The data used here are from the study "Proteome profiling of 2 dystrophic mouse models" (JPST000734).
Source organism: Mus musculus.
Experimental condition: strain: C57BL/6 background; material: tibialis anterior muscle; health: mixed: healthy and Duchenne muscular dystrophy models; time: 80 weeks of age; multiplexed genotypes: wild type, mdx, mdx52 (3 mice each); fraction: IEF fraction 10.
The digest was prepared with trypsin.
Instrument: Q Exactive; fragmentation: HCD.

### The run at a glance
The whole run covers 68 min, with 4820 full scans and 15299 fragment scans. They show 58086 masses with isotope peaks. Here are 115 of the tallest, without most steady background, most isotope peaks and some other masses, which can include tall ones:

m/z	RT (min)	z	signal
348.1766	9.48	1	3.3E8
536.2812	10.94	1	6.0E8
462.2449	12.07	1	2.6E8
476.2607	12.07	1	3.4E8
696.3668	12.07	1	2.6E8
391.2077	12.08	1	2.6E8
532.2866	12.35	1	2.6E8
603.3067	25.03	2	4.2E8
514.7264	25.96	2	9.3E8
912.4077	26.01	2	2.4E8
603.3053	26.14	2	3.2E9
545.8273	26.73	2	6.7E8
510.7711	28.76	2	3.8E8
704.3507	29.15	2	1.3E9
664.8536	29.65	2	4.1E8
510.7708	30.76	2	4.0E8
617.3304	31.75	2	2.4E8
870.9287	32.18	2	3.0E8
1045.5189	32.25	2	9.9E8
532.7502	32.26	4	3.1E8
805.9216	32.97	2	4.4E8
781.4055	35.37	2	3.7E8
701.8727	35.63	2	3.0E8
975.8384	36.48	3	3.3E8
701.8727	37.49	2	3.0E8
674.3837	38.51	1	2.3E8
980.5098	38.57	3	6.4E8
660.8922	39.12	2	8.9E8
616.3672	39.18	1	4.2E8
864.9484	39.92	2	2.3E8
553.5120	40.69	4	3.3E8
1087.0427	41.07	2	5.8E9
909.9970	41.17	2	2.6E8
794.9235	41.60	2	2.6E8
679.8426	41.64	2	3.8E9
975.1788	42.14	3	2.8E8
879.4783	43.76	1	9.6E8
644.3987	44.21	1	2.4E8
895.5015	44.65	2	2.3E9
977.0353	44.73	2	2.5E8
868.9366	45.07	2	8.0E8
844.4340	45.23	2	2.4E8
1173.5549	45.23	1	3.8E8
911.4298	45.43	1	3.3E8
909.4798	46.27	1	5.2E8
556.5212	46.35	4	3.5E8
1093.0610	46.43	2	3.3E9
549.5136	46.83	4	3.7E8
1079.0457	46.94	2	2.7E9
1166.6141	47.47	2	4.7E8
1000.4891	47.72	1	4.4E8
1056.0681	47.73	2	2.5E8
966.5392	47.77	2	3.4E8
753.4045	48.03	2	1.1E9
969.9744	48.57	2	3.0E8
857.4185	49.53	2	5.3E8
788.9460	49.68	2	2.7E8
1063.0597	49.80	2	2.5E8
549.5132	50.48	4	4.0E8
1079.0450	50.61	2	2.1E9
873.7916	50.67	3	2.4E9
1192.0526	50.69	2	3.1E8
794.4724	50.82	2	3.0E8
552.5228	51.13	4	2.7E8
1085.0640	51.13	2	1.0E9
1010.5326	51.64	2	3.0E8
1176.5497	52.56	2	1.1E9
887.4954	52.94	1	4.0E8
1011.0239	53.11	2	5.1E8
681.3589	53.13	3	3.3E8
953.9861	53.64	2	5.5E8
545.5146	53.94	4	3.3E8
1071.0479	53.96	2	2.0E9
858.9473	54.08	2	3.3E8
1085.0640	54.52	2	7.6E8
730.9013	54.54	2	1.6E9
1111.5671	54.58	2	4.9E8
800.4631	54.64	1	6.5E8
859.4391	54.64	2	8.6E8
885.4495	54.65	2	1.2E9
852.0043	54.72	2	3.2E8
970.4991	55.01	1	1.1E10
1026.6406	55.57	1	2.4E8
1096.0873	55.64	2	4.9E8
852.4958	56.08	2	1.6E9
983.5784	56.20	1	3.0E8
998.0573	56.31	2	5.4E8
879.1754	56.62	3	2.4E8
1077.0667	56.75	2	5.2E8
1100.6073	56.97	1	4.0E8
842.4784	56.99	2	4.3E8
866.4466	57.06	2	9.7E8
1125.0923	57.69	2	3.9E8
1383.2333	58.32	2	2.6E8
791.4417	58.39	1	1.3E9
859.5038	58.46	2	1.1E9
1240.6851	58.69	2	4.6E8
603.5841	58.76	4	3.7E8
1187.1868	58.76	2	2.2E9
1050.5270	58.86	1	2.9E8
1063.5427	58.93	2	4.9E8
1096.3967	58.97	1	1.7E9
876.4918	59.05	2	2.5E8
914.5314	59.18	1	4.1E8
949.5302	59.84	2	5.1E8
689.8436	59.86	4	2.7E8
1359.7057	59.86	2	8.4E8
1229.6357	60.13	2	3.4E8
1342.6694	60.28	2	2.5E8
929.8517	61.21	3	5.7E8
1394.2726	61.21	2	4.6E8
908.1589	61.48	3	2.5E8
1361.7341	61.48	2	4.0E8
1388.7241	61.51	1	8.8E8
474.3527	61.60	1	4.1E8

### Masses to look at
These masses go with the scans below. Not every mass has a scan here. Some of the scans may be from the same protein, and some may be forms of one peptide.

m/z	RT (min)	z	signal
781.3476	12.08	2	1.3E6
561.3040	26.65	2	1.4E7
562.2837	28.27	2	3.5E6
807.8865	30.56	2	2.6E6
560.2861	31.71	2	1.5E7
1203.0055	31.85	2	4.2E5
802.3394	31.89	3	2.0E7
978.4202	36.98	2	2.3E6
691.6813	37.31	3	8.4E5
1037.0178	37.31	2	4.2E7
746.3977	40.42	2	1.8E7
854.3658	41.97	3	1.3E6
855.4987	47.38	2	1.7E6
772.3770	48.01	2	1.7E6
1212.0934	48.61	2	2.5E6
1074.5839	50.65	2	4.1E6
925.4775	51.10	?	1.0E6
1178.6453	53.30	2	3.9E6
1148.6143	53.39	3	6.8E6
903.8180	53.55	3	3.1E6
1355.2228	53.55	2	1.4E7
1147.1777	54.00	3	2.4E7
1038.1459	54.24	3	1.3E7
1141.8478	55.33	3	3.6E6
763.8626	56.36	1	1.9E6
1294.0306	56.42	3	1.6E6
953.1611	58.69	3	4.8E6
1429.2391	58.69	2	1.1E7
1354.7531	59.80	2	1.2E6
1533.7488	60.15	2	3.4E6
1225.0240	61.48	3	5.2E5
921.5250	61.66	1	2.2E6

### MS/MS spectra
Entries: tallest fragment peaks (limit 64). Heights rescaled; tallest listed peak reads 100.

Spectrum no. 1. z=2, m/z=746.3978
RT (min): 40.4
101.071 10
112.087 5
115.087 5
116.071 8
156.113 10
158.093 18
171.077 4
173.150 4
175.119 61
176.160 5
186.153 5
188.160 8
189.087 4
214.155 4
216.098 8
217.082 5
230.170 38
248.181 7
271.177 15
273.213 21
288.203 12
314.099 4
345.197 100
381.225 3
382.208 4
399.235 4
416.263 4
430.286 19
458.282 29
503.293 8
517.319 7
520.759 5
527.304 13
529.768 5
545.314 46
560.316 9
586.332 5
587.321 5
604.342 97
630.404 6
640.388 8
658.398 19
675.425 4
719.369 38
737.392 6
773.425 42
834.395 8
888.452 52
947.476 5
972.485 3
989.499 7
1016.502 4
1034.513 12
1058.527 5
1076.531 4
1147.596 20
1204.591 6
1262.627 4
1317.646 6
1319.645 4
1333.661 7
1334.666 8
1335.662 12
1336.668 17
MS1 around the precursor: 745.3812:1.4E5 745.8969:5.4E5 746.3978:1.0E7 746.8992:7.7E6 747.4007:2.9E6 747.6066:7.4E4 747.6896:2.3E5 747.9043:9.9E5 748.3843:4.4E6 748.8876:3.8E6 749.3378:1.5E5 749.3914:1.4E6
Best match: [+229.1629]-DLSIDDTSQIR
How sure: 99%
Alternatives: nothing close
Fragment assignments:
mz,ion
175.119,y1
288.203,y2
416.263,y3
503.293,y4
604.342,y5
719.369,y6
834.395,y7
947.476,y8
1034.513,y9
1147.596,y10
345.197,b1
458.282,b2
545.314,b3
658.398,b4
773.425,b5
888.452,b6
989.499,b7
1076.531,b8
1204.591,b9
158.093,y1-NH3
271.177,y2-NH3
399.235,y3-NH3
586.332,y5-H2O
587.321,y5-NH3
1016.502,y9-H2O
527.304,b3-H2O
640.388,b4-H2O
1058.527,b8-H2O
430.286,a2
517.319,a3
630.404,a4
737.392,p-H2O 2+
171.077,int(TS-H2O)
189.087,int(TS)
216.098,int(SQ)
217.082,int(DT)
101.071,imm. Q
112.087,imm. R-NH3
230.170,whole tag

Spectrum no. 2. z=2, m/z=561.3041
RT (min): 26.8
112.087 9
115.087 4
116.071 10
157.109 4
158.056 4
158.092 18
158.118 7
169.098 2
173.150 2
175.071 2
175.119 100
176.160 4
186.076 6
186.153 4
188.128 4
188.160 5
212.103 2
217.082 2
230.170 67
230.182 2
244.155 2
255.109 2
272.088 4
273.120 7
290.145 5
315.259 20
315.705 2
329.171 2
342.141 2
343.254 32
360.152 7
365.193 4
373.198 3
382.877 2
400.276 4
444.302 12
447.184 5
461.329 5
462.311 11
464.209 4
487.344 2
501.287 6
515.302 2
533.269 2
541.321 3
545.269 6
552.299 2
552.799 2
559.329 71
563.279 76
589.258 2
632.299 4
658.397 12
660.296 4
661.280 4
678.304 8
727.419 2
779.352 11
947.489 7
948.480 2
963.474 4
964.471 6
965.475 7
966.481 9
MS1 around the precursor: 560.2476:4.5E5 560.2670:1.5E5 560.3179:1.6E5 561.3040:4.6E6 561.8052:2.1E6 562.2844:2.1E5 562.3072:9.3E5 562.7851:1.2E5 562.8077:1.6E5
Best match: [+229.1629]-ITDVSSDR
How sure: 99%
Alternatives: nothing close
Fragment assignments:
mz,ion
175.119,y1
290.145,y2
464.209,y4
563.279,y5
678.304,y6
779.352,y7
343.254,b1
444.302,b2
559.329,b3
658.397,b4
947.489,b7
157.109,y1-H2O
158.092,y1-NH3
273.120,y2-NH3
360.152,y3-NH3
447.184,y4-NH3
545.269,y5-H2O
660.296,y6-H2O
661.280,y6-NH3
541.321,b3-H2O
727.419,b5-H2O
315.259,a1
552.299,p-H2O 2+
175.071,int(SS)
217.082,int(TD)
112.087,imm. R-NH3
230.170,whole tag
552.799,p-H2O 2+ isotope

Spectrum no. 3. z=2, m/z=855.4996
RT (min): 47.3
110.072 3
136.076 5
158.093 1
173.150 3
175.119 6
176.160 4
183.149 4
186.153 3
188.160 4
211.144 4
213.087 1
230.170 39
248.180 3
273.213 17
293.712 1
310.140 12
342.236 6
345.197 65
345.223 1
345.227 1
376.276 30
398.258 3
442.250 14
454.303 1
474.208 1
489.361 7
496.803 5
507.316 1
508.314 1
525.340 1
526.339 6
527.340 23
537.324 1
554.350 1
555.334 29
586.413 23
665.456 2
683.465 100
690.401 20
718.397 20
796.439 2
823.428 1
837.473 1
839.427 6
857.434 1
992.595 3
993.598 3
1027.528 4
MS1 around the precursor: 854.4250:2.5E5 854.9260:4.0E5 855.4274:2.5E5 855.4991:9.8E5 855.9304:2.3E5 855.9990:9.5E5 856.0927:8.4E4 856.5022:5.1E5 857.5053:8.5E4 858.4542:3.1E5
Best match: [+229.1629]-DPIYPPDPPIK[+229.1629]
How sure: 99%
Alternatives: nothing close
Fragment assignments:
mz,ion
376.276,y1
489.361,y2
586.413,y3
683.465,y4
992.595,y7
496.803,y7 2+
345.197,b1
442.250,b2
555.334,b3
718.397,b4
1027.528,b7
665.456,y4-H2O
537.324,b3-H2O
527.340,a3
690.401,a4
183.149,int(PI-CO)
211.144,int(PI)
213.087,int(PD)
310.140,int(PPD)
136.076,imm. Y
230.170,whole tag
993.598,y7 isotope

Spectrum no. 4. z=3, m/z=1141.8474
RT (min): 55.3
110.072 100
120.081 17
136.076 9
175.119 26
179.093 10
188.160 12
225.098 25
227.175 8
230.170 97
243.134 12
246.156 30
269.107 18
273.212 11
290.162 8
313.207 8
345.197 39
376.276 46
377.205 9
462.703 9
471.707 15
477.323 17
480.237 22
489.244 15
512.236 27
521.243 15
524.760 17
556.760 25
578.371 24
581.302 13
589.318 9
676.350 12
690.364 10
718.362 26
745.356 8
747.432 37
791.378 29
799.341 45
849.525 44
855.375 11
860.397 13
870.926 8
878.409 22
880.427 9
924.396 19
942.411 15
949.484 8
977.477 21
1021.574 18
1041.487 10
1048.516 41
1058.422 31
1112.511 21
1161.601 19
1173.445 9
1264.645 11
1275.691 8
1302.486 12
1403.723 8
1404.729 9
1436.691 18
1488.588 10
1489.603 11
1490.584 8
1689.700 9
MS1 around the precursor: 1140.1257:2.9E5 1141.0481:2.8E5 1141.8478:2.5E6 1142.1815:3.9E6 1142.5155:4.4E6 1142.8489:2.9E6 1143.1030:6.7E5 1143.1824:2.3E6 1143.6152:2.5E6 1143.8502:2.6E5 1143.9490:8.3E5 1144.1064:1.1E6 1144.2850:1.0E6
Best match: [+229.1629]-M[+15.9949]SFEDSVAILEMHSLSVEDSGDYTC[+57.0215]EAR
How sure: 90%
Alternatives: nothing close
Fragment assignments:
mz,ion
175.119,y1
246.156,y2
799.341,y6
1058.422,y9
1173.445,y10
1302.486,y11
1488.588,y13
377.205,b1
855.375,b5
942.411,b6
1112.511,b8
676.350,b4-CH4SO
791.378,b5-CH4SO
878.409,b6-CH4SO
924.396,b6-H2O
977.477,b7-CH4SO
1048.516,b8-CH4SO
1161.601,b9-CH4SO
1403.723,b11-CH4SO
110.072,imm. H
120.081,imm. F
136.076,imm. Y
230.170,whole tag
1404.729,b11-CH4SO isotope
1489.603,y13 isotope

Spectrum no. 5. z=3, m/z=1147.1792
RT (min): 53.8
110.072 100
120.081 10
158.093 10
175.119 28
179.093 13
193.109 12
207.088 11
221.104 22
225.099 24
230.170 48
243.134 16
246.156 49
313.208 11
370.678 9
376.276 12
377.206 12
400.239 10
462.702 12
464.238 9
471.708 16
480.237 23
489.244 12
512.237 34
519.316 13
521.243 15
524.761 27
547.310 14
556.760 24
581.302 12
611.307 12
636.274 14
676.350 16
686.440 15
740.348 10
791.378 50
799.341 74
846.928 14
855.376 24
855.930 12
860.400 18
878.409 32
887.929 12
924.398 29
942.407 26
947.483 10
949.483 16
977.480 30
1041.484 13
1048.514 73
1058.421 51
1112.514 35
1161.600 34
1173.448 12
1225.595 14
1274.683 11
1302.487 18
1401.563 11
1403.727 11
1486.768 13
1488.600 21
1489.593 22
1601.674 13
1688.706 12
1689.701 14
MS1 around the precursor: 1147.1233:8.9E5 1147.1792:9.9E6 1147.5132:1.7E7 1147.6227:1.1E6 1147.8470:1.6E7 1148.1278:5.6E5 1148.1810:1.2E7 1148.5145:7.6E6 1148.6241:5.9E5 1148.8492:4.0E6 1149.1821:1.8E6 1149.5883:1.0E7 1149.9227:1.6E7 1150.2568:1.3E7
Compared with scan 4, the neutral mass is about 16.00 Da heavier. The peaks in common include scan 4's b8, y1, y2, y6, y9, y10, y11 and y13.
Best match: [+229.1629]-M[+15.9949]SFEDSVAILEM[+15.9949]HSLSVEDSGDYTC[+57.0215]EAR
How sure: 99%
Alternatives: nothing close
Fragment assignments:
mz,ion
175.119,y1
246.156,y2
636.274,y5
799.341,y6
1058.421,y9
1173.448,y10
1302.487,y11
1401.563,y12
1488.600,y13
1601.674,y14
1688.706,y15
377.206,b1
464.238,b2
611.307,b3
740.348,b4
855.376,b5
942.407,b6
1041.484,b7
1112.514,b8
1225.595,b9
158.093,y1-NH3
400.239,b2-CH4SO
547.310,b3-CH4SO
676.350,b4-CH4SO
791.378,b5-CH4SO
878.409,b6-CH4SO
924.398,b6-H2O
977.480,b7-CH4SO
1048.514,b8-CH4SO
1161.600,b9-CH4SO
1274.683,b10-CH4SO
1403.727,b11-CH4SO
207.088,int(HS-H2O)
225.099,int(HS)
243.134,int(LE)
110.072,imm. H
120.081,imm. F
230.170,whole tag
1489.593,y13 isotope
1689.701,y15 isotope

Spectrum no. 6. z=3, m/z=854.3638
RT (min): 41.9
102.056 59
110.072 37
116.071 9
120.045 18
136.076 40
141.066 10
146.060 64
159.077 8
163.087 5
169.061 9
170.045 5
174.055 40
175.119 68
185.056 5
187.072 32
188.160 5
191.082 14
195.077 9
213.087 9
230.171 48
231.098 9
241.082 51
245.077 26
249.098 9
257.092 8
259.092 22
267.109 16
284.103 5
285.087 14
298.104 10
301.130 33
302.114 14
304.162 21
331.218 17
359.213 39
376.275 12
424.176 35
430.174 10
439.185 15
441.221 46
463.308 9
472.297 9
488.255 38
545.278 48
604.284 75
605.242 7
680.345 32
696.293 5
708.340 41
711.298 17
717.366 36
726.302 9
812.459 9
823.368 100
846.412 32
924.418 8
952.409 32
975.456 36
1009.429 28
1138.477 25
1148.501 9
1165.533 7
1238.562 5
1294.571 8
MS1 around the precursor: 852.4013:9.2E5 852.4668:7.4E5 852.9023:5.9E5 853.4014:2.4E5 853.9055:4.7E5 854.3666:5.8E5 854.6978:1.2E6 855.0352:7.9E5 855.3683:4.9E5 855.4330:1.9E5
Best match: [+229.1629]-EEGYDEGEEEW[+3.9949]EEIYHER
How sure: 90%
Alternatives: nothing close
Fragment assignments:
mz,ion
175.119,y1
304.162,y2
441.221,y3
604.284,y4
717.366,y5
846.412,y6
975.456,y7
1165.533,y8
1294.571,y9
359.213,b1
488.255,b2
545.278,b3
708.340,b4
823.368,b5
952.409,b6
1009.429,b7
1138.477,b8
1148.501,y8-NH3
331.218,a1
680.345,a4
924.418,a6
159.077,int(EG-CO)
169.061,int(EG-H2O)
187.072,int(EG)
231.098,int(EE-CO)
241.082,int(EE-H2O)
245.077,int(DE)
249.098,int(HE-H2O)
259.092,int(EE)
267.109,int(HE)
301.130,int(YH)
430.174,int(YHE)
102.056,imm. E
110.072,imm. H
136.076,imm. Y
230.171,whole tag

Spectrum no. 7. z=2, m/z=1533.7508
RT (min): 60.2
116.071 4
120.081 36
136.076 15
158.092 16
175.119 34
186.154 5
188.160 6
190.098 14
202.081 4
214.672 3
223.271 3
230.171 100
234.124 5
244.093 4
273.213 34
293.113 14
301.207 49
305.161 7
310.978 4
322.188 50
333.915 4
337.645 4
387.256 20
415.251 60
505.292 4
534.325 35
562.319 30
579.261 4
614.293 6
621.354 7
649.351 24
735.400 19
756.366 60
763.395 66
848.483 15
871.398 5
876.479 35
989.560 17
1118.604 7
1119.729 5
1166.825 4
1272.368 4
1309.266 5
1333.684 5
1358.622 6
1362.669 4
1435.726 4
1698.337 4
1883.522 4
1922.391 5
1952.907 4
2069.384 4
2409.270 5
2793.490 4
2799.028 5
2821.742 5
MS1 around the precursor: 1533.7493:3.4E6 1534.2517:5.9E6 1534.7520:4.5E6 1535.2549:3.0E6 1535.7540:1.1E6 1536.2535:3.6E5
Best match: [+229.1629]-ANFSNILENEFTVSGLTEDAAYEFR
How sure: 99%
Alternatives: nothing close
Fragment assignments:
mz,ion
175.119,y1
322.188,y2
614.293,y4
756.366,y6
871.398,y7
1358.622,y12
301.207,b1
415.251,b2
562.319,b3
649.351,b4
763.395,b5
876.479,b6
989.560,b7
1118.604,b8
158.092,y1-NH3
305.161,y2-NH3
273.213,a1
387.256,a2
534.325,a3
621.354,a4
735.400,a5
848.483,a6
202.081,int(SN)
244.093,int(EN)
293.113,int(YE)
120.081,imm. F
136.076,imm. Y
230.171,whole tag

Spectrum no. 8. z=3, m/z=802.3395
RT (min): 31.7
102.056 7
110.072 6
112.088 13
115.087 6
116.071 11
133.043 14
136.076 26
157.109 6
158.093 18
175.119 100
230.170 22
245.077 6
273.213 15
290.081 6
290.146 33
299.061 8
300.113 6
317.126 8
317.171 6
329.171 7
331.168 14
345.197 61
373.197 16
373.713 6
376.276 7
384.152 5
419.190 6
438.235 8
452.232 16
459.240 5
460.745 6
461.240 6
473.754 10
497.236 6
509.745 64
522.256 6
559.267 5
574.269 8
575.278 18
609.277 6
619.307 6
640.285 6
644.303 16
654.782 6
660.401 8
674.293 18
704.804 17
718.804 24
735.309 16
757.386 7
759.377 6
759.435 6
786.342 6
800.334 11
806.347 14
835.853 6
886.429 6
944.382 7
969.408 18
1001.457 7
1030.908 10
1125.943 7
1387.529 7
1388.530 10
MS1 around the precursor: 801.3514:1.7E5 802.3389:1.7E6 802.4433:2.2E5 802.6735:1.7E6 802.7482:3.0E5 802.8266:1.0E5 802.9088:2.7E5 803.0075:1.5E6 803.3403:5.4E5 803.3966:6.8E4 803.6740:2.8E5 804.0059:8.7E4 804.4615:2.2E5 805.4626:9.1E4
Best match: [+229.1629]-DC[+57.0215]RLEDEC[+57.0215]EYAC[+57.0215]GVEDR
How sure: 99%
Alternatives: nothing close
Fragment assignments:
mz,ion
175.119,y1
290.146,y2
419.190,y3
575.278,y5
735.309,y6
806.347,y7
969.408,y8
1387.529,y11
1030.908,y16 2+
345.197,b1
331.168,b3 2+
452.232,b5 2+
509.745,b6 2+
574.269,b7 2+
718.804,b9 2+
800.334,b10 2+
835.853,b11 2+
944.382,b13 2+
157.109,y1-H2O
158.093,y1-NH3
644.303,b3-NH3
757.386,b4-NH3
886.429,b5-NH3
1001.457,b6-NH3
245.077,int(ED)
290.081,int(EC[+57.0215])
317.126,int(C[+57.0215]GV)
559.267,int(C[+57.0215]RLE)
102.056,imm. E
112.088,imm. R-NH3
133.043,imm. C(cam)
136.076,imm. Y
230.170,whole tag
1388.530,y11 isotope

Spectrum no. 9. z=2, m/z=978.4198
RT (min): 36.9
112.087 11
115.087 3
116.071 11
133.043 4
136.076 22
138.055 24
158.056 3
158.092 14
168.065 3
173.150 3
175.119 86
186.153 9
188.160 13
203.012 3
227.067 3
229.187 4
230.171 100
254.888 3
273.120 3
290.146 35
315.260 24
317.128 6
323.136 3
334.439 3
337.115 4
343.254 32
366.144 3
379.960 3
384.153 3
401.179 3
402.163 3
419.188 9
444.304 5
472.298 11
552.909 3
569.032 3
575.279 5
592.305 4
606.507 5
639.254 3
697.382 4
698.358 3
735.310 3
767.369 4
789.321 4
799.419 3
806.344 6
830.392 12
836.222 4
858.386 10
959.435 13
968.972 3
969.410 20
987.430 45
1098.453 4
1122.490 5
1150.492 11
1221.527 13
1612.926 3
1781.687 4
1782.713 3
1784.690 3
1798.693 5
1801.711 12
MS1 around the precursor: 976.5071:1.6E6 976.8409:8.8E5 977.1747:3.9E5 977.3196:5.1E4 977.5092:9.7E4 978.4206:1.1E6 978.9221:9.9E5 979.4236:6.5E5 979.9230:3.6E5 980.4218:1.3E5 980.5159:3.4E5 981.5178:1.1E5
Against scan 8, this peptide measures about 449.17 Da lighter. Shared peaks include scan 8's y1, y2, y3, y5, y6, y7 and y8.
Best match: [+229.1629]-LED[-18.0106]EC[+57.0215]EYAC[+57.0215]GVEDR
How sure: 75%
Alternatives: [+229.1629]-LEDE[-18.0106]C[+57.0215]EYAC[+57.0215]GVEDR (confidence 10%)
Fragment assignments, assuming the first:
mz,ion
175.119,y1
290.146,y2
419.188,y3
575.279,y5
735.310,y6
806.344,y7
969.410,y8
1098.453,y9
343.254,b1
472.298,b2
698.358,b4
858.386,b5
987.430,b6
1150.492,b7
1221.527,b8
158.092,y1-NH3
273.120,y2-NH3
401.179,y3-H2O
402.163,y3-NH3
789.321,y7-NH3
315.260,a1
444.304,a2
830.392,a5
959.435,a6
227.067,int(ED[-18.0106])
317.128,int(C[+57.0215]GV)
112.087,imm. R-NH3
133.043,imm. C(cam)
136.076,imm. Y
230.171,whole tag

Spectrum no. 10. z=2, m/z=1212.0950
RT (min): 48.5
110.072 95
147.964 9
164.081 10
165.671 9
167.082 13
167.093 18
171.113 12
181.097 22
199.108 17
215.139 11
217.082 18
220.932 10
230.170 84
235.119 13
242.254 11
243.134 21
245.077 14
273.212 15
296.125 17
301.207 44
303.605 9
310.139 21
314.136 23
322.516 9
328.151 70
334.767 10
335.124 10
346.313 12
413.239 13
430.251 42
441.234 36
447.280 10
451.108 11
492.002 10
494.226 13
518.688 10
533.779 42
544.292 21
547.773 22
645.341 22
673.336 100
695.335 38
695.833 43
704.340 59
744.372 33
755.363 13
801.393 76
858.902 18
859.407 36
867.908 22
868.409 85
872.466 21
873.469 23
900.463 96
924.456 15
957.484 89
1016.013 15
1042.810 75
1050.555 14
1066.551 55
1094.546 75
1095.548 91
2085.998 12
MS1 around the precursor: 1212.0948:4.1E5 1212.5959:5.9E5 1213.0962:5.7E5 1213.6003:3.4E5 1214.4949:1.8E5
Best match: [+229.1629]-AENEAGVGHPSEPTEILSIED
How sure: 99%
Alternatives: nothing close
Fragment assignments:
mz,ion
301.207,b1
430.251,b2
544.292,b3
673.336,b4
744.372,b5
801.393,b6
900.463,b7
957.484,b8
1094.546,b9
704.340,b12 2+
867.908,b15 2+
924.456,b16 2+
245.077,y2-H2O
695.335,b12-H2O 2+
858.902,b15-H2O 2+
273.212,a1
645.341,a4
872.466,a7
1066.551,a9
171.113,int(PT-CO)
181.097,int(PT-H2O)
199.108,int(PT)
215.139,int(EI-CO)
217.082,int(SE)
235.119,int(HP)
243.134,int(EI)
296.125,int(PSE-H2O)
310.139,int(EPT-H2O)
314.136,int(PSE)
328.151,int(EPT)
441.234,int(PTEI)
110.072,imm. H
230.170,whole tag
695.833,b12-H2O 2+ isotope
859.407,b15-H2O 2+ isotope
873.469,a7 isotope
1095.548,b9 isotope

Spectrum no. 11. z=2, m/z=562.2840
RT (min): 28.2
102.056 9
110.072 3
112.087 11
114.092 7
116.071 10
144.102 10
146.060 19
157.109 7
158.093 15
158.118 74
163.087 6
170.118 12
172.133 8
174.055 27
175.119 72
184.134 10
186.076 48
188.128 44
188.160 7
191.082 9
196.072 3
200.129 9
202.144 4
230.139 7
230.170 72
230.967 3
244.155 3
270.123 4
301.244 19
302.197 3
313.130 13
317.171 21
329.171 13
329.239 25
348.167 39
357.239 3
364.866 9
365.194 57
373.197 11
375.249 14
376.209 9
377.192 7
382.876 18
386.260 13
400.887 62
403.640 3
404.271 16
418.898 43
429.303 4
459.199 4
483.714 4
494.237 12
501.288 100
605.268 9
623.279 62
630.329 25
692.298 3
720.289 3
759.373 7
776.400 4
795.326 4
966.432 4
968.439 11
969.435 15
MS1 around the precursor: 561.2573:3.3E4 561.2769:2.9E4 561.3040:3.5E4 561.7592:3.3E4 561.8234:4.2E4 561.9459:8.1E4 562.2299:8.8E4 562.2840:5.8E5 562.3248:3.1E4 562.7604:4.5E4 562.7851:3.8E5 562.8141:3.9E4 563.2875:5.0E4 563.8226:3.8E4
Best match: [+229.1629]-VGDEEW[+3.9949]R
How sure: 90%
Alternatives: nothing close
Fragment assignments:
mz,ion
175.119,y1
365.194,y2
494.237,y3
623.279,y4
795.326,y6
329.239,b1
386.260,b2
501.288,b3
630.329,b4
759.373,b5
157.109,y1-H2O
158.093,y1-NH3
348.167,y2-NH3
605.268,y4-H2O
720.289,y5-H2O
301.244,a1
102.056,imm. E
112.087,imm. R-NH3
230.170,whole tag

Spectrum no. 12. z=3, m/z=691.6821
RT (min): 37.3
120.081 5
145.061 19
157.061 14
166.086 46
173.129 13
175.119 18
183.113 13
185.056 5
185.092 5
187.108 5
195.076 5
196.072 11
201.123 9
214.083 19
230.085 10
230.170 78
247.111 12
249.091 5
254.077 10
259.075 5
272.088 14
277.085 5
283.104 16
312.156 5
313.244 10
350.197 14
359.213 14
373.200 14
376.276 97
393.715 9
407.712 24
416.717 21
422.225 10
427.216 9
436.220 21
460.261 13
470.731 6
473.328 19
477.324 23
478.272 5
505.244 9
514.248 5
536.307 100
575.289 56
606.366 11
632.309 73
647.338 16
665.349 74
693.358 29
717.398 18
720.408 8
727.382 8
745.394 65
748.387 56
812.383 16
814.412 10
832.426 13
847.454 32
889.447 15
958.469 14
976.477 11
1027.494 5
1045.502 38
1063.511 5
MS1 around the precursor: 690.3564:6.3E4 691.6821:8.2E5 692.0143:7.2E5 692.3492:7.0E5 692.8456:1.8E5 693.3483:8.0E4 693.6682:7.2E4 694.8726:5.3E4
Best match: [+229.1629]-ETN[+0.9840]GLSGSSVVM[+15.9949]EC[+57.0215]K[+229.1629]
How sure: 99%
Alternatives: nothing close
Fragment assignments:
mz,ion
376.276,y1
536.307,y2
665.349,y3
812.383,y4
359.213,b1
460.261,b2
575.289,b3
632.309,b4
745.394,b5
832.426,b6
889.447,b7
976.477,b8
1063.511,b9
647.338,y3-H2O
748.387,y4-CH4SO
847.454,y5-CH4SO
727.382,b5-H2O
814.412,b6-H2O
958.469,b8-H2O
1045.502,b9-H2O
717.398,a5
145.061,int(SG)
173.129,int(LS-CO)
183.113,int(LS-H2O)
187.108,int(SV)
201.123,int(LS)
247.111,int(VM[+15.9949])
249.091,int(M[+15.9949]E-CO)
259.075,int(M[+15.9949]E-H2O)
277.085,int(M[+15.9949]E)
230.170,whole tag

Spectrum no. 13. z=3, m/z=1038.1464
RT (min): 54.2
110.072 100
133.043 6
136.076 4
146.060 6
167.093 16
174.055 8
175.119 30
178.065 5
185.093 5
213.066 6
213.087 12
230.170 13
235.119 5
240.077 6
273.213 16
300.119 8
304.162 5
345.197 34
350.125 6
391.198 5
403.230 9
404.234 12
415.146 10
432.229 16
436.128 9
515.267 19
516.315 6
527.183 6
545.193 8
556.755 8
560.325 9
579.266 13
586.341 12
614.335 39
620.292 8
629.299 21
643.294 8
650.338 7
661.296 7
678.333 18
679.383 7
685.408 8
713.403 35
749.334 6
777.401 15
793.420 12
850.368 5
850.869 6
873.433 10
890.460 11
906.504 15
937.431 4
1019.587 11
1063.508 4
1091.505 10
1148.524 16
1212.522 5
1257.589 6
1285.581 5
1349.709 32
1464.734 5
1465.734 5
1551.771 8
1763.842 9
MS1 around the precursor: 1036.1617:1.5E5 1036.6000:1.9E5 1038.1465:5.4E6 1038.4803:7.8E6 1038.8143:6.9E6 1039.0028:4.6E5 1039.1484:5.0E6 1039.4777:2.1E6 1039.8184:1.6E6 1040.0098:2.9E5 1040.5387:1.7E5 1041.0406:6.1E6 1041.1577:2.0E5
Best match: [+229.1629]-DSM[+15.9949]VVC[+57.0215]W[+31.9898]GHPDSDGGSEIINYIVER
How sure: 90%
Alternatives: nothing close
Fragment assignments:
mz,ion
175.119,y1
304.162,y2
403.230,y3
516.315,y4
679.383,y5
793.420,y6
906.504,y7
1019.587,y8
1349.709,y12
1464.734,y13
1551.771,y14
1763.842,y16
345.197,b1
432.229,b2
579.266,b3
678.333,b4
777.401,b5
937.431,b6
1212.522,b8
515.267,b3-CH4SO
614.335,b4-CH4SO
713.403,b5-CH4SO
873.433,b6-CH4SO
1091.505,b7-CH4SO
1148.524,b8-CH4SO
1285.581,b9-CH4SO
404.234,a2
650.338,a4
185.093,int(PD-CO)
213.087,int(PD)
235.119,int(HP)
300.119,int(PDS)
391.198,int(INY)
415.146,int(PDSD)
436.128,int(C[+57.0215]W[+31.9898]G)
110.072,imm. H
133.043,imm. C(cam)
136.076,imm. Y
230.170,whole tag
1465.734,y13 isotope

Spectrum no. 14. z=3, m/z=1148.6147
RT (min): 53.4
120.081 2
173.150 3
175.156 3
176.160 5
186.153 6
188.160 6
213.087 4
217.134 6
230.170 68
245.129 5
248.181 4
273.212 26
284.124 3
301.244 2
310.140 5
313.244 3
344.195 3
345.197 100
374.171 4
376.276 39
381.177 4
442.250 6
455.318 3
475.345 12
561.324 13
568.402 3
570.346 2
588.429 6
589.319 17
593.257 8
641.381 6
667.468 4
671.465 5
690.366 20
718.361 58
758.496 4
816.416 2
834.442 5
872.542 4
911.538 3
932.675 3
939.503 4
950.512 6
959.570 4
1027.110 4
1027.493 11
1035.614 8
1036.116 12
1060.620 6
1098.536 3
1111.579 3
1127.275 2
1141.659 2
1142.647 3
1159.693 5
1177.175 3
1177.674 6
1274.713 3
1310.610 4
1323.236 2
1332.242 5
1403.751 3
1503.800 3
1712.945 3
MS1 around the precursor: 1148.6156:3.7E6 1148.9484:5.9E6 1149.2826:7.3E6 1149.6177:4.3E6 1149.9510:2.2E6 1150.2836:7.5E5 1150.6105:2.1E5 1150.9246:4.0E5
Best match: [+229.1629]-DPFEPPDAPDK[+229.1629]PIVEDVTSNSM[+15.9949]LVK[+229.1629]
How sure: 99%
Alternatives: nothing close
Fragment assignments:
mz,ion
376.276,y1
475.345,y2
588.429,y3
345.197,b1
442.250,b2
589.319,b3
718.361,b4
1027.493,b7
1098.536,b8
1310.610,b10
834.442,b11 2+
939.503,b13 2+
671.465,y4-CH4SO
758.496,y5-CH4SO
872.542,y6-CH4SO
959.570,y7-CH4SO
1060.620,y8-CH4SO
1159.693,y9-CH4SO
1274.713,y10-CH4SO
1403.751,y11-CH4SO
561.324,a3
690.366,a4
1127.275,p-CH4SO 3+
213.087,int(PD)
217.134,int(PF-CO)
245.129,int(PF)
284.124,int(PDA)
310.140,int(PPD)
374.171,int(PFE)
381.177,int(PPDA)
455.318,int(K[+229.1629]P)
568.402,int(K[+229.1629]PI)
570.346,int(PDK[+229.1629])
593.257,int(PPDAPD)
641.381,int(APDK[+229.1629])
667.468,int(K[+229.1629]PIV)
120.081,imm. F
230.170,whole tag

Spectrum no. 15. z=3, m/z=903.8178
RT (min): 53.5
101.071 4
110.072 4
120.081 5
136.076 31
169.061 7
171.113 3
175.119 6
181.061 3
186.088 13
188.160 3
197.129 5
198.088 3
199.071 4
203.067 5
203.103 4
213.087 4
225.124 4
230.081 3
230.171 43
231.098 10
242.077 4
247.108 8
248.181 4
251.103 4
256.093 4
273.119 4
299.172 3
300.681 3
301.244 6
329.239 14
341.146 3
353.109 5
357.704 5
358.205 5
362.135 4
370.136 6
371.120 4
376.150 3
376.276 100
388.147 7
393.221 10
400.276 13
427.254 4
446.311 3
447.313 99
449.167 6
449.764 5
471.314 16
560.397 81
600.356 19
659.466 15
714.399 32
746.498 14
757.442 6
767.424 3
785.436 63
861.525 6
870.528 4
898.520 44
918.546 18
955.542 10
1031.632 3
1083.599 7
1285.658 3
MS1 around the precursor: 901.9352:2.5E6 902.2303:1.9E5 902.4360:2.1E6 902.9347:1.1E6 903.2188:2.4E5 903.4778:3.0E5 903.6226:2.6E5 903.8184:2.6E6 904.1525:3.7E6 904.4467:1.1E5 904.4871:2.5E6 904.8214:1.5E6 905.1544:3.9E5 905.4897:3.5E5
Best match: [+229.1629]-VAAENAIGQSDYTEIGDSVLAK[+229.1629]
How sure: 99%
Alternatives: nothing close
Fragment assignments:
mz,ion
376.276,y1
447.313,y2
560.397,y3
659.466,y4
746.498,y5
861.525,y6
918.546,y7
1031.632,y8
329.239,b1
400.276,b2
471.314,b3
600.356,b4
714.399,b5
785.436,b6
898.520,b7
955.542,b8
1083.599,b9
1285.658,b11
767.424,b6-H2O
301.244,a1
757.442,a6
870.528,a7
171.113,int(IG)
186.088,int(NA)
203.067,int(SD)
203.103,int(TE-CO)
213.087,int(TE-H2O)
231.098,int(TE)
273.119,int(GQS)
299.172,int(NAI)
388.147,int(GQSD)
101.071,imm. Q
136.076,imm. Y
230.171,whole tag

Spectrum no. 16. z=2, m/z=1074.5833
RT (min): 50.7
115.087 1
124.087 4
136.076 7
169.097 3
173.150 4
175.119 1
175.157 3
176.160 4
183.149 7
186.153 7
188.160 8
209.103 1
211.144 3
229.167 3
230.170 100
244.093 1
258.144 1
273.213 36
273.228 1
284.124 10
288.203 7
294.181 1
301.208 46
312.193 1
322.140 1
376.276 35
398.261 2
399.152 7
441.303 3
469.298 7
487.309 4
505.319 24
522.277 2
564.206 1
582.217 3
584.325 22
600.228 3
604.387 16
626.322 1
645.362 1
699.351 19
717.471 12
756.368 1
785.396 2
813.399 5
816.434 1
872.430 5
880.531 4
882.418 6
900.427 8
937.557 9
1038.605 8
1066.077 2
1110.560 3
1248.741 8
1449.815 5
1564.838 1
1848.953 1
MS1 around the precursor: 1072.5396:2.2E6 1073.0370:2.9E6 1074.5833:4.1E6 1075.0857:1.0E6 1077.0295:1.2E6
Best match: [+229.1629]-APADDGGSPITGYLVEK[+229.1629]
How sure: 99%
Alternatives: nothing close
Fragment assignments:
mz,ion
376.276,y1
505.319,y2
604.387,y3
717.471,y4
880.531,y5
937.557,y6
1038.605,y7
1248.741,y9
1449.815,y12
1564.838,y13
301.208,b1
398.261,b2
469.298,b3
584.325,b4
699.351,b5
756.368,b6
813.399,b7
900.427,b8
1110.560,b10
487.309,y2-H2O
882.418,b8-H2O
273.213,a1
441.303,a3
785.396,a7
872.430,a8
1066.077,p-NH3 2+
169.097,int(PA)
183.149,int(PI-CO)
211.144,int(PI)
284.124,int(PAD)
294.181,int(PIT-H2O)
312.193,int(PIT)
322.140,int(TGY)
399.152,int(PADD)
645.362,int(PITGYL)
136.076,imm. Y
230.170,whole tag

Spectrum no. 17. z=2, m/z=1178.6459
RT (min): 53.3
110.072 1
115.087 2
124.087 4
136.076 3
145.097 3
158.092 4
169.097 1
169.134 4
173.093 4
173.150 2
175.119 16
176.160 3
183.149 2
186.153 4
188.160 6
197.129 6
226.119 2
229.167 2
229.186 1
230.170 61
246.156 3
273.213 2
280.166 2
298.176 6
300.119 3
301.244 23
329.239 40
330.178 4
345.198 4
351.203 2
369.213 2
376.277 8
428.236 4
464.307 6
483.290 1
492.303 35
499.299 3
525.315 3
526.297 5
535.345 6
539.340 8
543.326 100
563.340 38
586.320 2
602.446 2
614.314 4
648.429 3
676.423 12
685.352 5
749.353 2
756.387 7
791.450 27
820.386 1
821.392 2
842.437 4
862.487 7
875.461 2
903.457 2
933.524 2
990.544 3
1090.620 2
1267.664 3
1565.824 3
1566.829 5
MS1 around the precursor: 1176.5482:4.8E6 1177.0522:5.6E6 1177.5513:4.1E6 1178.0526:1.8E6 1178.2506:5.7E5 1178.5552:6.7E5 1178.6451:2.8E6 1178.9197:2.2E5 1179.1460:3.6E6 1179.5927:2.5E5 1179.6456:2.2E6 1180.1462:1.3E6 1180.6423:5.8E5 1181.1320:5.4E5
Best match: [+229.1629]-VYAIN[+0.9840]AAGVGPASLPSDPVTAR
How sure: 99%
Alternatives: nothing close
Fragment assignments:
mz,ion
175.119,y1
246.156,y2
543.326,y5
842.437,y8
1267.664,y13
1565.824,y17
329.239,b1
492.303,b2
563.340,b3
676.423,b4
791.450,b5
862.487,b6
933.524,b7
990.544,b8
158.092,y1-NH3
330.178,y3-NH3
525.315,y5-H2O
526.297,y5-NH3
301.244,a1
464.307,a2
535.345,a3
648.429,a4
145.097,int(TA-CO)
169.097,int(PA)
169.134,int(PV-CO)
173.093,int(TA)
197.129,int(PV)
226.119,int(GPA)
280.166,int(SLP-H2O)
298.176,int(SLP)
300.119,int(PSD)
369.213,int(PASL)
136.076,imm. Y
230.170,whole tag
1566.829,y17 isotope

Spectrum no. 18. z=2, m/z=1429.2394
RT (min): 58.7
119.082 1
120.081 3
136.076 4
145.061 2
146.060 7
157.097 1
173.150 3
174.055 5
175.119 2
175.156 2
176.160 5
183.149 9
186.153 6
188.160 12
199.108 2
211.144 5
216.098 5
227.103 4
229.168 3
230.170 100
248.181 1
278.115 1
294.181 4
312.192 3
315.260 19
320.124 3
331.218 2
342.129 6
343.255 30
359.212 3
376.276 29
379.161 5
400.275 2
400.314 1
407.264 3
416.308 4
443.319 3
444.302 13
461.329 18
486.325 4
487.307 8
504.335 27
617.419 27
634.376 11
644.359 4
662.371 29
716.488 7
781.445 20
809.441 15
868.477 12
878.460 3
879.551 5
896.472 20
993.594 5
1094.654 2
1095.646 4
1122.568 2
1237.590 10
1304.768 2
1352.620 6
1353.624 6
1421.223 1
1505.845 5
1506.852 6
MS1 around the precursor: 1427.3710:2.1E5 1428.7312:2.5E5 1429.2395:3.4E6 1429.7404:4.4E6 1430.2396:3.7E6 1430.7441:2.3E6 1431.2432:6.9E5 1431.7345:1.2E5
Best match: [+229.1629]-LTW[+31.9898]FSPEDDGGSPITNYVIQK[+229.1629]
How sure: 90%
Alternatives: nothing close
Fragment assignments:
mz,ion
376.276,y1
504.335,y2
617.419,y3
716.488,y4
879.551,y5
993.594,y6
1304.768,y9
1505.845,y12
343.255,b1
444.302,b2
662.371,b3
809.441,b4
896.472,b5
1122.568,b7
1237.590,b8
1352.620,b9
486.325,y2-H2O
487.307,y2-NH3
644.359,b3-H2O
878.460,b5-H2O
315.260,a1
416.308,a2
634.376,a3
781.445,a4
868.477,a5
145.061,int(GS)
183.149,int(PI-CO)
199.108,int(PE-CO)
211.144,int(PI)
216.098,int(TN)
227.103,int(PE)
278.115,int(NY)
294.181,int(PIT-H2O)
312.192,int(PIT)
320.124,int(TW[+31.9898])
342.129,int(PED)
379.161,int(TNY)
120.081,imm. F
136.076,imm. Y
230.170,whole tag
1353.624,b9 isotope
1506.852,y12 isotope

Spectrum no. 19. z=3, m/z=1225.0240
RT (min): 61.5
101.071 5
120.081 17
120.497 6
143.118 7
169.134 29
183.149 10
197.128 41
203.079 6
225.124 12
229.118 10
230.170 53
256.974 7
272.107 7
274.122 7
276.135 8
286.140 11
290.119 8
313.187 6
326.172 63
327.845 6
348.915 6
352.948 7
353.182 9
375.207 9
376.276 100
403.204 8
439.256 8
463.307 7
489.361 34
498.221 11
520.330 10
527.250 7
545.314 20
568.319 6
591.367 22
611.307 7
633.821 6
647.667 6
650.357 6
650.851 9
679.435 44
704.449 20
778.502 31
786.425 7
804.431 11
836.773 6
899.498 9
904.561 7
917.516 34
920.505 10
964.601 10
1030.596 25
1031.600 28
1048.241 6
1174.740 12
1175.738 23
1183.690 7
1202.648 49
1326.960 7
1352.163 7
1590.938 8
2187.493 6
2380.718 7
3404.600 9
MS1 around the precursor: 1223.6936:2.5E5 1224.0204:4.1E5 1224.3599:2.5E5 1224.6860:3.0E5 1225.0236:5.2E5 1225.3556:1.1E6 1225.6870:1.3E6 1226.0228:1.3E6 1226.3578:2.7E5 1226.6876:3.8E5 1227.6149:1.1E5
Best match: [+229.1629]-LSDASTLIGDPVELQAVVEGFQPISVVW[+3.9949]LK[+229.1629]
How sure: 40%
Alternatives: nothing close
Fragment assignments:
mz,ion
376.276,y1
489.361,y2
679.435,y3
778.502,y4
964.601,y6
1174.740,y8
545.314,b3
804.431,b6
917.516,b7
1030.596,b8
1202.648,b10
786.425,b6-H2O
899.498,b7-H2O
169.134,int(PV-CO)
197.128,int(PV)
229.118,int(VE)
276.135,int(FQ)
286.140,int(IGD)
313.187,int(LQA)
326.172,int(PVE)
439.256,int(PVEL)
101.071,imm. Q
120.081,imm. F
230.170,whole tag
1031.600,b8 isotope

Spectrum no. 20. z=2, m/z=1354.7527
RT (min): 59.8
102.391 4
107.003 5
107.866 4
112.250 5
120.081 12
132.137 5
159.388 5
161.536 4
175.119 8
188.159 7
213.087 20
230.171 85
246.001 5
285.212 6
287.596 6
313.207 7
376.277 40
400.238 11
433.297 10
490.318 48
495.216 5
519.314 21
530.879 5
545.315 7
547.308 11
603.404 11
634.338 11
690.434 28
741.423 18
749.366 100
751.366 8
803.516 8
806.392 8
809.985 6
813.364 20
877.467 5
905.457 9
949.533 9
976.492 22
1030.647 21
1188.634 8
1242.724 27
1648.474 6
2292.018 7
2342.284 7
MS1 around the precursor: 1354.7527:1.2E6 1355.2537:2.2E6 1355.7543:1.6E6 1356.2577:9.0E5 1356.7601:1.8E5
Best match: [+229.1629]-M[+15.9949]SFSN[+0.9840]GVAVLTIPDVQISLGGK[+229.1629]
How sure: 90%
Alternatives: nothing close
Fragment assignments:
mz,ion
376.277,y1
433.297,y2
490.318,y3
603.404,y4
690.434,y5
803.516,y6
1030.647,y8
1242.724,y10
813.364,b5
400.238,b2-CH4SO
547.308,b3-CH4SO
634.338,b4-CH4SO
749.366,b5-CH4SO
806.392,b6-CH4SO
905.457,b7-CH4SO
976.492,b8-CH4SO
120.081,imm. F
230.171,whole tag

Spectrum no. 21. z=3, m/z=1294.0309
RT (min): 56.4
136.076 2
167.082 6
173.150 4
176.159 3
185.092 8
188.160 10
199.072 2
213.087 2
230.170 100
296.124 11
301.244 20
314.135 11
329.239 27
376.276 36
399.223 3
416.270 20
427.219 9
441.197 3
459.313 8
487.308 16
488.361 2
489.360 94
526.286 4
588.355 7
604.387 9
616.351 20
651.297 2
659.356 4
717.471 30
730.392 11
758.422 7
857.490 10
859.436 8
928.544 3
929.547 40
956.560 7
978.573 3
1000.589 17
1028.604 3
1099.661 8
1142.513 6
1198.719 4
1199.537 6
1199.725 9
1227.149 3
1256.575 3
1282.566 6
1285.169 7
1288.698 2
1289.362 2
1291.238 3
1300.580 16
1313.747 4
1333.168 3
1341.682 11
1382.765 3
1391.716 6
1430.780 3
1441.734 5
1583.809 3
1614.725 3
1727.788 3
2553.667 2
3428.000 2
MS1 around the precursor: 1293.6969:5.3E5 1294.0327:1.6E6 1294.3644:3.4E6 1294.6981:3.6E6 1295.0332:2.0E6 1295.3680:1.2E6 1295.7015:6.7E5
Best match: [+229.1629]-VSAENEN[-17.0265]GEGTPSEIVVVAK[+229.1629]DDVVAPDLDLK[+229.1629]
How sure: 70%
Alternatives: nothing close
Fragment assignments:
mz,ion
376.276,y1
489.360,y2
604.387,y3
717.471,y4
929.547,y6
1000.589,y7
1099.661,y8
1198.719,y9
1313.747,y10
978.573,y14 2+
329.239,b1
416.270,b2
487.308,b3
616.351,b4
730.392,b5
859.436,b6
1142.513,b9
1199.537,b10
1300.580,b11
1341.682,b22 2+
1282.566,b11-H2O
1333.168,b22-NH3 2+
301.244,a1
459.313,a3
588.355,a4
167.082,int(PS-H2O)
185.092,int(PS)
213.087,int(PD)
296.124,int(PSE-H2O)
314.135,int(PSE)
427.219,int(PSEI)
441.197,int(PDLD)
526.286,int(PSEIV)
659.356,int(AK[+229.1629]DD)
230.170,whole tag

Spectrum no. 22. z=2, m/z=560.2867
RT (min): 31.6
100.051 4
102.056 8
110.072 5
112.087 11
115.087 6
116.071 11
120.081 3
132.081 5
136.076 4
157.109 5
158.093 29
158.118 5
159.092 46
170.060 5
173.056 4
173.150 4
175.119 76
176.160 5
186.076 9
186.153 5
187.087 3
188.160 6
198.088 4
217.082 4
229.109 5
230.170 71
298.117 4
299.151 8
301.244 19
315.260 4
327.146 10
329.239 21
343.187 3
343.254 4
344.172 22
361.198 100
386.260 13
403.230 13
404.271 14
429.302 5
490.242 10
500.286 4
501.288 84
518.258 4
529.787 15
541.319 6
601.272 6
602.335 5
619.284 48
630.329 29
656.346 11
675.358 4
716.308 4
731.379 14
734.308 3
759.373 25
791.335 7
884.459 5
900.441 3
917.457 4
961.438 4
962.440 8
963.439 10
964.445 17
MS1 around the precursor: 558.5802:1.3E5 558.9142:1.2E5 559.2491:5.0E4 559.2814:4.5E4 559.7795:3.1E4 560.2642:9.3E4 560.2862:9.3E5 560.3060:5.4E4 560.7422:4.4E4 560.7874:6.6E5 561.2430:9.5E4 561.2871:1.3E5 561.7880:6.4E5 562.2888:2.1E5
Relative to scan 11, this peptide measures about 3.99 Da lighter. The peaks in common include that scan's b1, b2, b3, b4, b5 and y1. Moved by the same mass: that scan's y2 to 361.198, y3 to 490.242, y4 to 619.284, y6 to 791.335.
Best match: [+229.1629]-VGDEEWR
How sure: 99%
Alternatives: nothing close
Fragment assignments:
mz,ion
175.119,y1
361.198,y2
490.242,y3
619.284,y4
734.308,y5
791.335,y6
329.239,b1
386.260,b2
501.288,b3
630.329,b4
759.373,b5
157.109,y1-H2O
158.093,y1-NH3
343.187,y2-H2O
344.172,y2-NH3
601.272,y4-H2O
301.244,a1
602.335,a4
731.379,a5
173.056,int(GD)
102.056,imm. E
112.087,imm. R-NH3
159.092,imm. W
230.170,whole tag

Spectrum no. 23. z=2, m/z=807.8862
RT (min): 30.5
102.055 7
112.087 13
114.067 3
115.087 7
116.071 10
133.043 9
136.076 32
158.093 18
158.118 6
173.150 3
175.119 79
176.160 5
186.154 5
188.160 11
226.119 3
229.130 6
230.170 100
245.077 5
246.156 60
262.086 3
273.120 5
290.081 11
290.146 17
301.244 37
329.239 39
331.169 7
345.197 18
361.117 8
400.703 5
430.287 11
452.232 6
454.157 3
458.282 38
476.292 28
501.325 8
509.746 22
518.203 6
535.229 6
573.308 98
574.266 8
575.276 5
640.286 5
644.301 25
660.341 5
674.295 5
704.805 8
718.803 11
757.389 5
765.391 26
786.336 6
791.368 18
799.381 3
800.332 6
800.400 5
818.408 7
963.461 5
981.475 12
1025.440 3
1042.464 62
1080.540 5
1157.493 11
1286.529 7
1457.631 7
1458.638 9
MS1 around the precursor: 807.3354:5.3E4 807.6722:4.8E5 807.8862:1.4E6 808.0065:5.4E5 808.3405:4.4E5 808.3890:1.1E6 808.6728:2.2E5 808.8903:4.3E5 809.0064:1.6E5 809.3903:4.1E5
Best match: [+229.1629]-VEN[+0.9840]SGTYVC[+57.0215]EAR
How sure: 99%
Alternatives: nothing close
Fragment assignments:
mz,ion
175.119,y1
246.156,y2
535.229,y4
1042.464,y9
1157.493,y10
1286.529,y11
329.239,b1
458.282,b2
573.308,b3
660.341,b4
818.408,b6
981.475,b7
1080.540,b8
158.093,y1-NH3
229.130,y2-NH3
518.203,y4-NH3
1025.440,y9-NH3
800.400,b6-H2O
963.461,b7-H2O
301.244,a1
430.287,a2
245.077,int(EN[+0.9840])
262.086,int(C[+57.0215]E-CO)
290.081,int(C[+57.0215]E)
361.117,int(C[+57.0215]EA)
102.055,imm. E
112.087,imm. R-NH3
133.043,imm. C(cam)
136.076,imm. Y
230.170,whole tag

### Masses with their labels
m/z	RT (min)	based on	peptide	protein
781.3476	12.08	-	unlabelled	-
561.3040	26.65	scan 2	[+229.1629]-ITDVSSDR	Ttn
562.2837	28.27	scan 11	[+229.1629]-VGDEEW[+3.9949]R	Ttn
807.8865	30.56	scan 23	[+229.1629]-VEN[+0.9840]SGTYVC[+57.0215]EAR	Ttn
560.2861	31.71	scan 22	[+229.1629]-VGDEEWR	Ttn
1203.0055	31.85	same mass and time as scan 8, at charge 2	[+229.1629]-DC[+57.0215]RLEDEC[+57.0215]EYAC[+57.0215]GVEDR	Ttn
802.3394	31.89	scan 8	[+229.1629]-DC[+57.0215]RLEDEC[+57.0215]EYAC[+57.0215]GVEDR	Ttn
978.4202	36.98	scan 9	[+229.1629]-LED[-18.0106]EC[+57.0215]EYAC[+57.0215]GVEDR (site uncertain)	Ttn
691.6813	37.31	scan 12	[+229.1629]-ETN[+0.9840]GLSGSSVVM[+15.9949]EC[+57.0215]K[+229.1629]	Ttn
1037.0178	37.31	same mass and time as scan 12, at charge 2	[+229.1629]-ETN[+0.9840]GLSGSSVVM[+15.9949]EC[+57.0215]K[+229.1629]	Ttn
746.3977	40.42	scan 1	[+229.1629]-DLSIDDTSQIR	Ttn
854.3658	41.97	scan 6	[+229.1629]-EEGYDEGEEEW[+3.9949]EEIYHER	Ttn
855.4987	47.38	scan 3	[+229.1629]-DPIYPPDPPIK[+229.1629]	Ttn
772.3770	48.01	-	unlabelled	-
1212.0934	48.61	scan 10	[+229.1629]-AENEAGVGHPSEPTEILSIED	Ttn
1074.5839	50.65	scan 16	[+229.1629]-APADDGGSPITGYLVEK[+229.1629]	Ttn
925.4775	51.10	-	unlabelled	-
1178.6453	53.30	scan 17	[+229.1629]-VYAIN[+0.9840]AAGVGPASLPSDPVTAR	Ttn
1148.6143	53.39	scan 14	[+229.1629]-DPFEPPDAPDK[+229.1629]PIVEDVTSNSM[+15.9949]LVK[+229.1629]	Ttn
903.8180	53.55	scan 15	[+229.1629]-VAAENAIGQSDYTEIGDSVLAK[+229.1629]	Ttn
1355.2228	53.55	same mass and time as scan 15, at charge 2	[+229.1629]-VAAENAIGQSDYTEIGDSVLAK[+229.1629]	Ttn
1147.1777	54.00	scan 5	[+229.1629]-M[+15.9949]SFEDSVAILEM[+15.9949]HSLSVEDSGDYTC[+57.0215]EAR	Ttn
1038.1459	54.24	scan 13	[+229.1629]-DSM[+15.9949]VVC[+57.0215]W[+31.9898]GHPDSDGGSEIINYIVER	Ttn
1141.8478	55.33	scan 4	[+229.1629]-M[+15.9949]SFEDSVAILEMHSLSVEDSGDYTC[+57.0215]EAR	Ttn
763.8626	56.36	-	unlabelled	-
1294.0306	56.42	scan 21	[+229.1629]-VSAENEN[-17.0265]GEGTPSEIVVVAK[+229.1629]DDVVAPDLDLK[+229.1629] (uncertain)	Ttn, if the peptide is right
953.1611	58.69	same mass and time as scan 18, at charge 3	[+229.1629]-LTW[+31.9898]FSPEDDGGSPITNYVIQK[+229.1629]	Ttn
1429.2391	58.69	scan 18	[+229.1629]-LTW[+31.9898]FSPEDDGGSPITNYVIQK[+229.1629]	Ttn
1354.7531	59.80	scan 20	[+229.1629]-M[+15.9949]SFSN[+0.9840]GVAVLTIPDVQISLGGK[+229.1629]	Ttn
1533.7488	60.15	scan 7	[+229.1629]-ANFSNILENEFTVSGLTEDAAYEFR	Ttn
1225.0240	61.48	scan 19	[+229.1629]-LSDASTLIGDPVELQAVVEGFQPISVVW[+3.9949]LK[+229.1629] (only a guess)	Ttn, if the peptide is right
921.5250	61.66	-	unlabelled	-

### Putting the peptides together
- Scans 1, 2, 3, 4, 5, 6, 7, 8, 9, 10, 11, 12, 13, 14, 15, 16, 17, 18, 20, 22 and 23: 19 peptides of Titin (Ttn, A2ASS6). These scans cover residues 4860-4881, 5814-5825, 8242-8269, 8578-8592, 10017-10034, 13778-13788, 14672-14688, 15946-15967, 16049-16069, 16687-16711, 17796-17806, 18184-18205, 18424-18444, 18943-18949, 20094-20101, 21299-21315, 23195-23219 and 23458-23482 of its 35213 residues. Scans 19 and 21 may belong here too.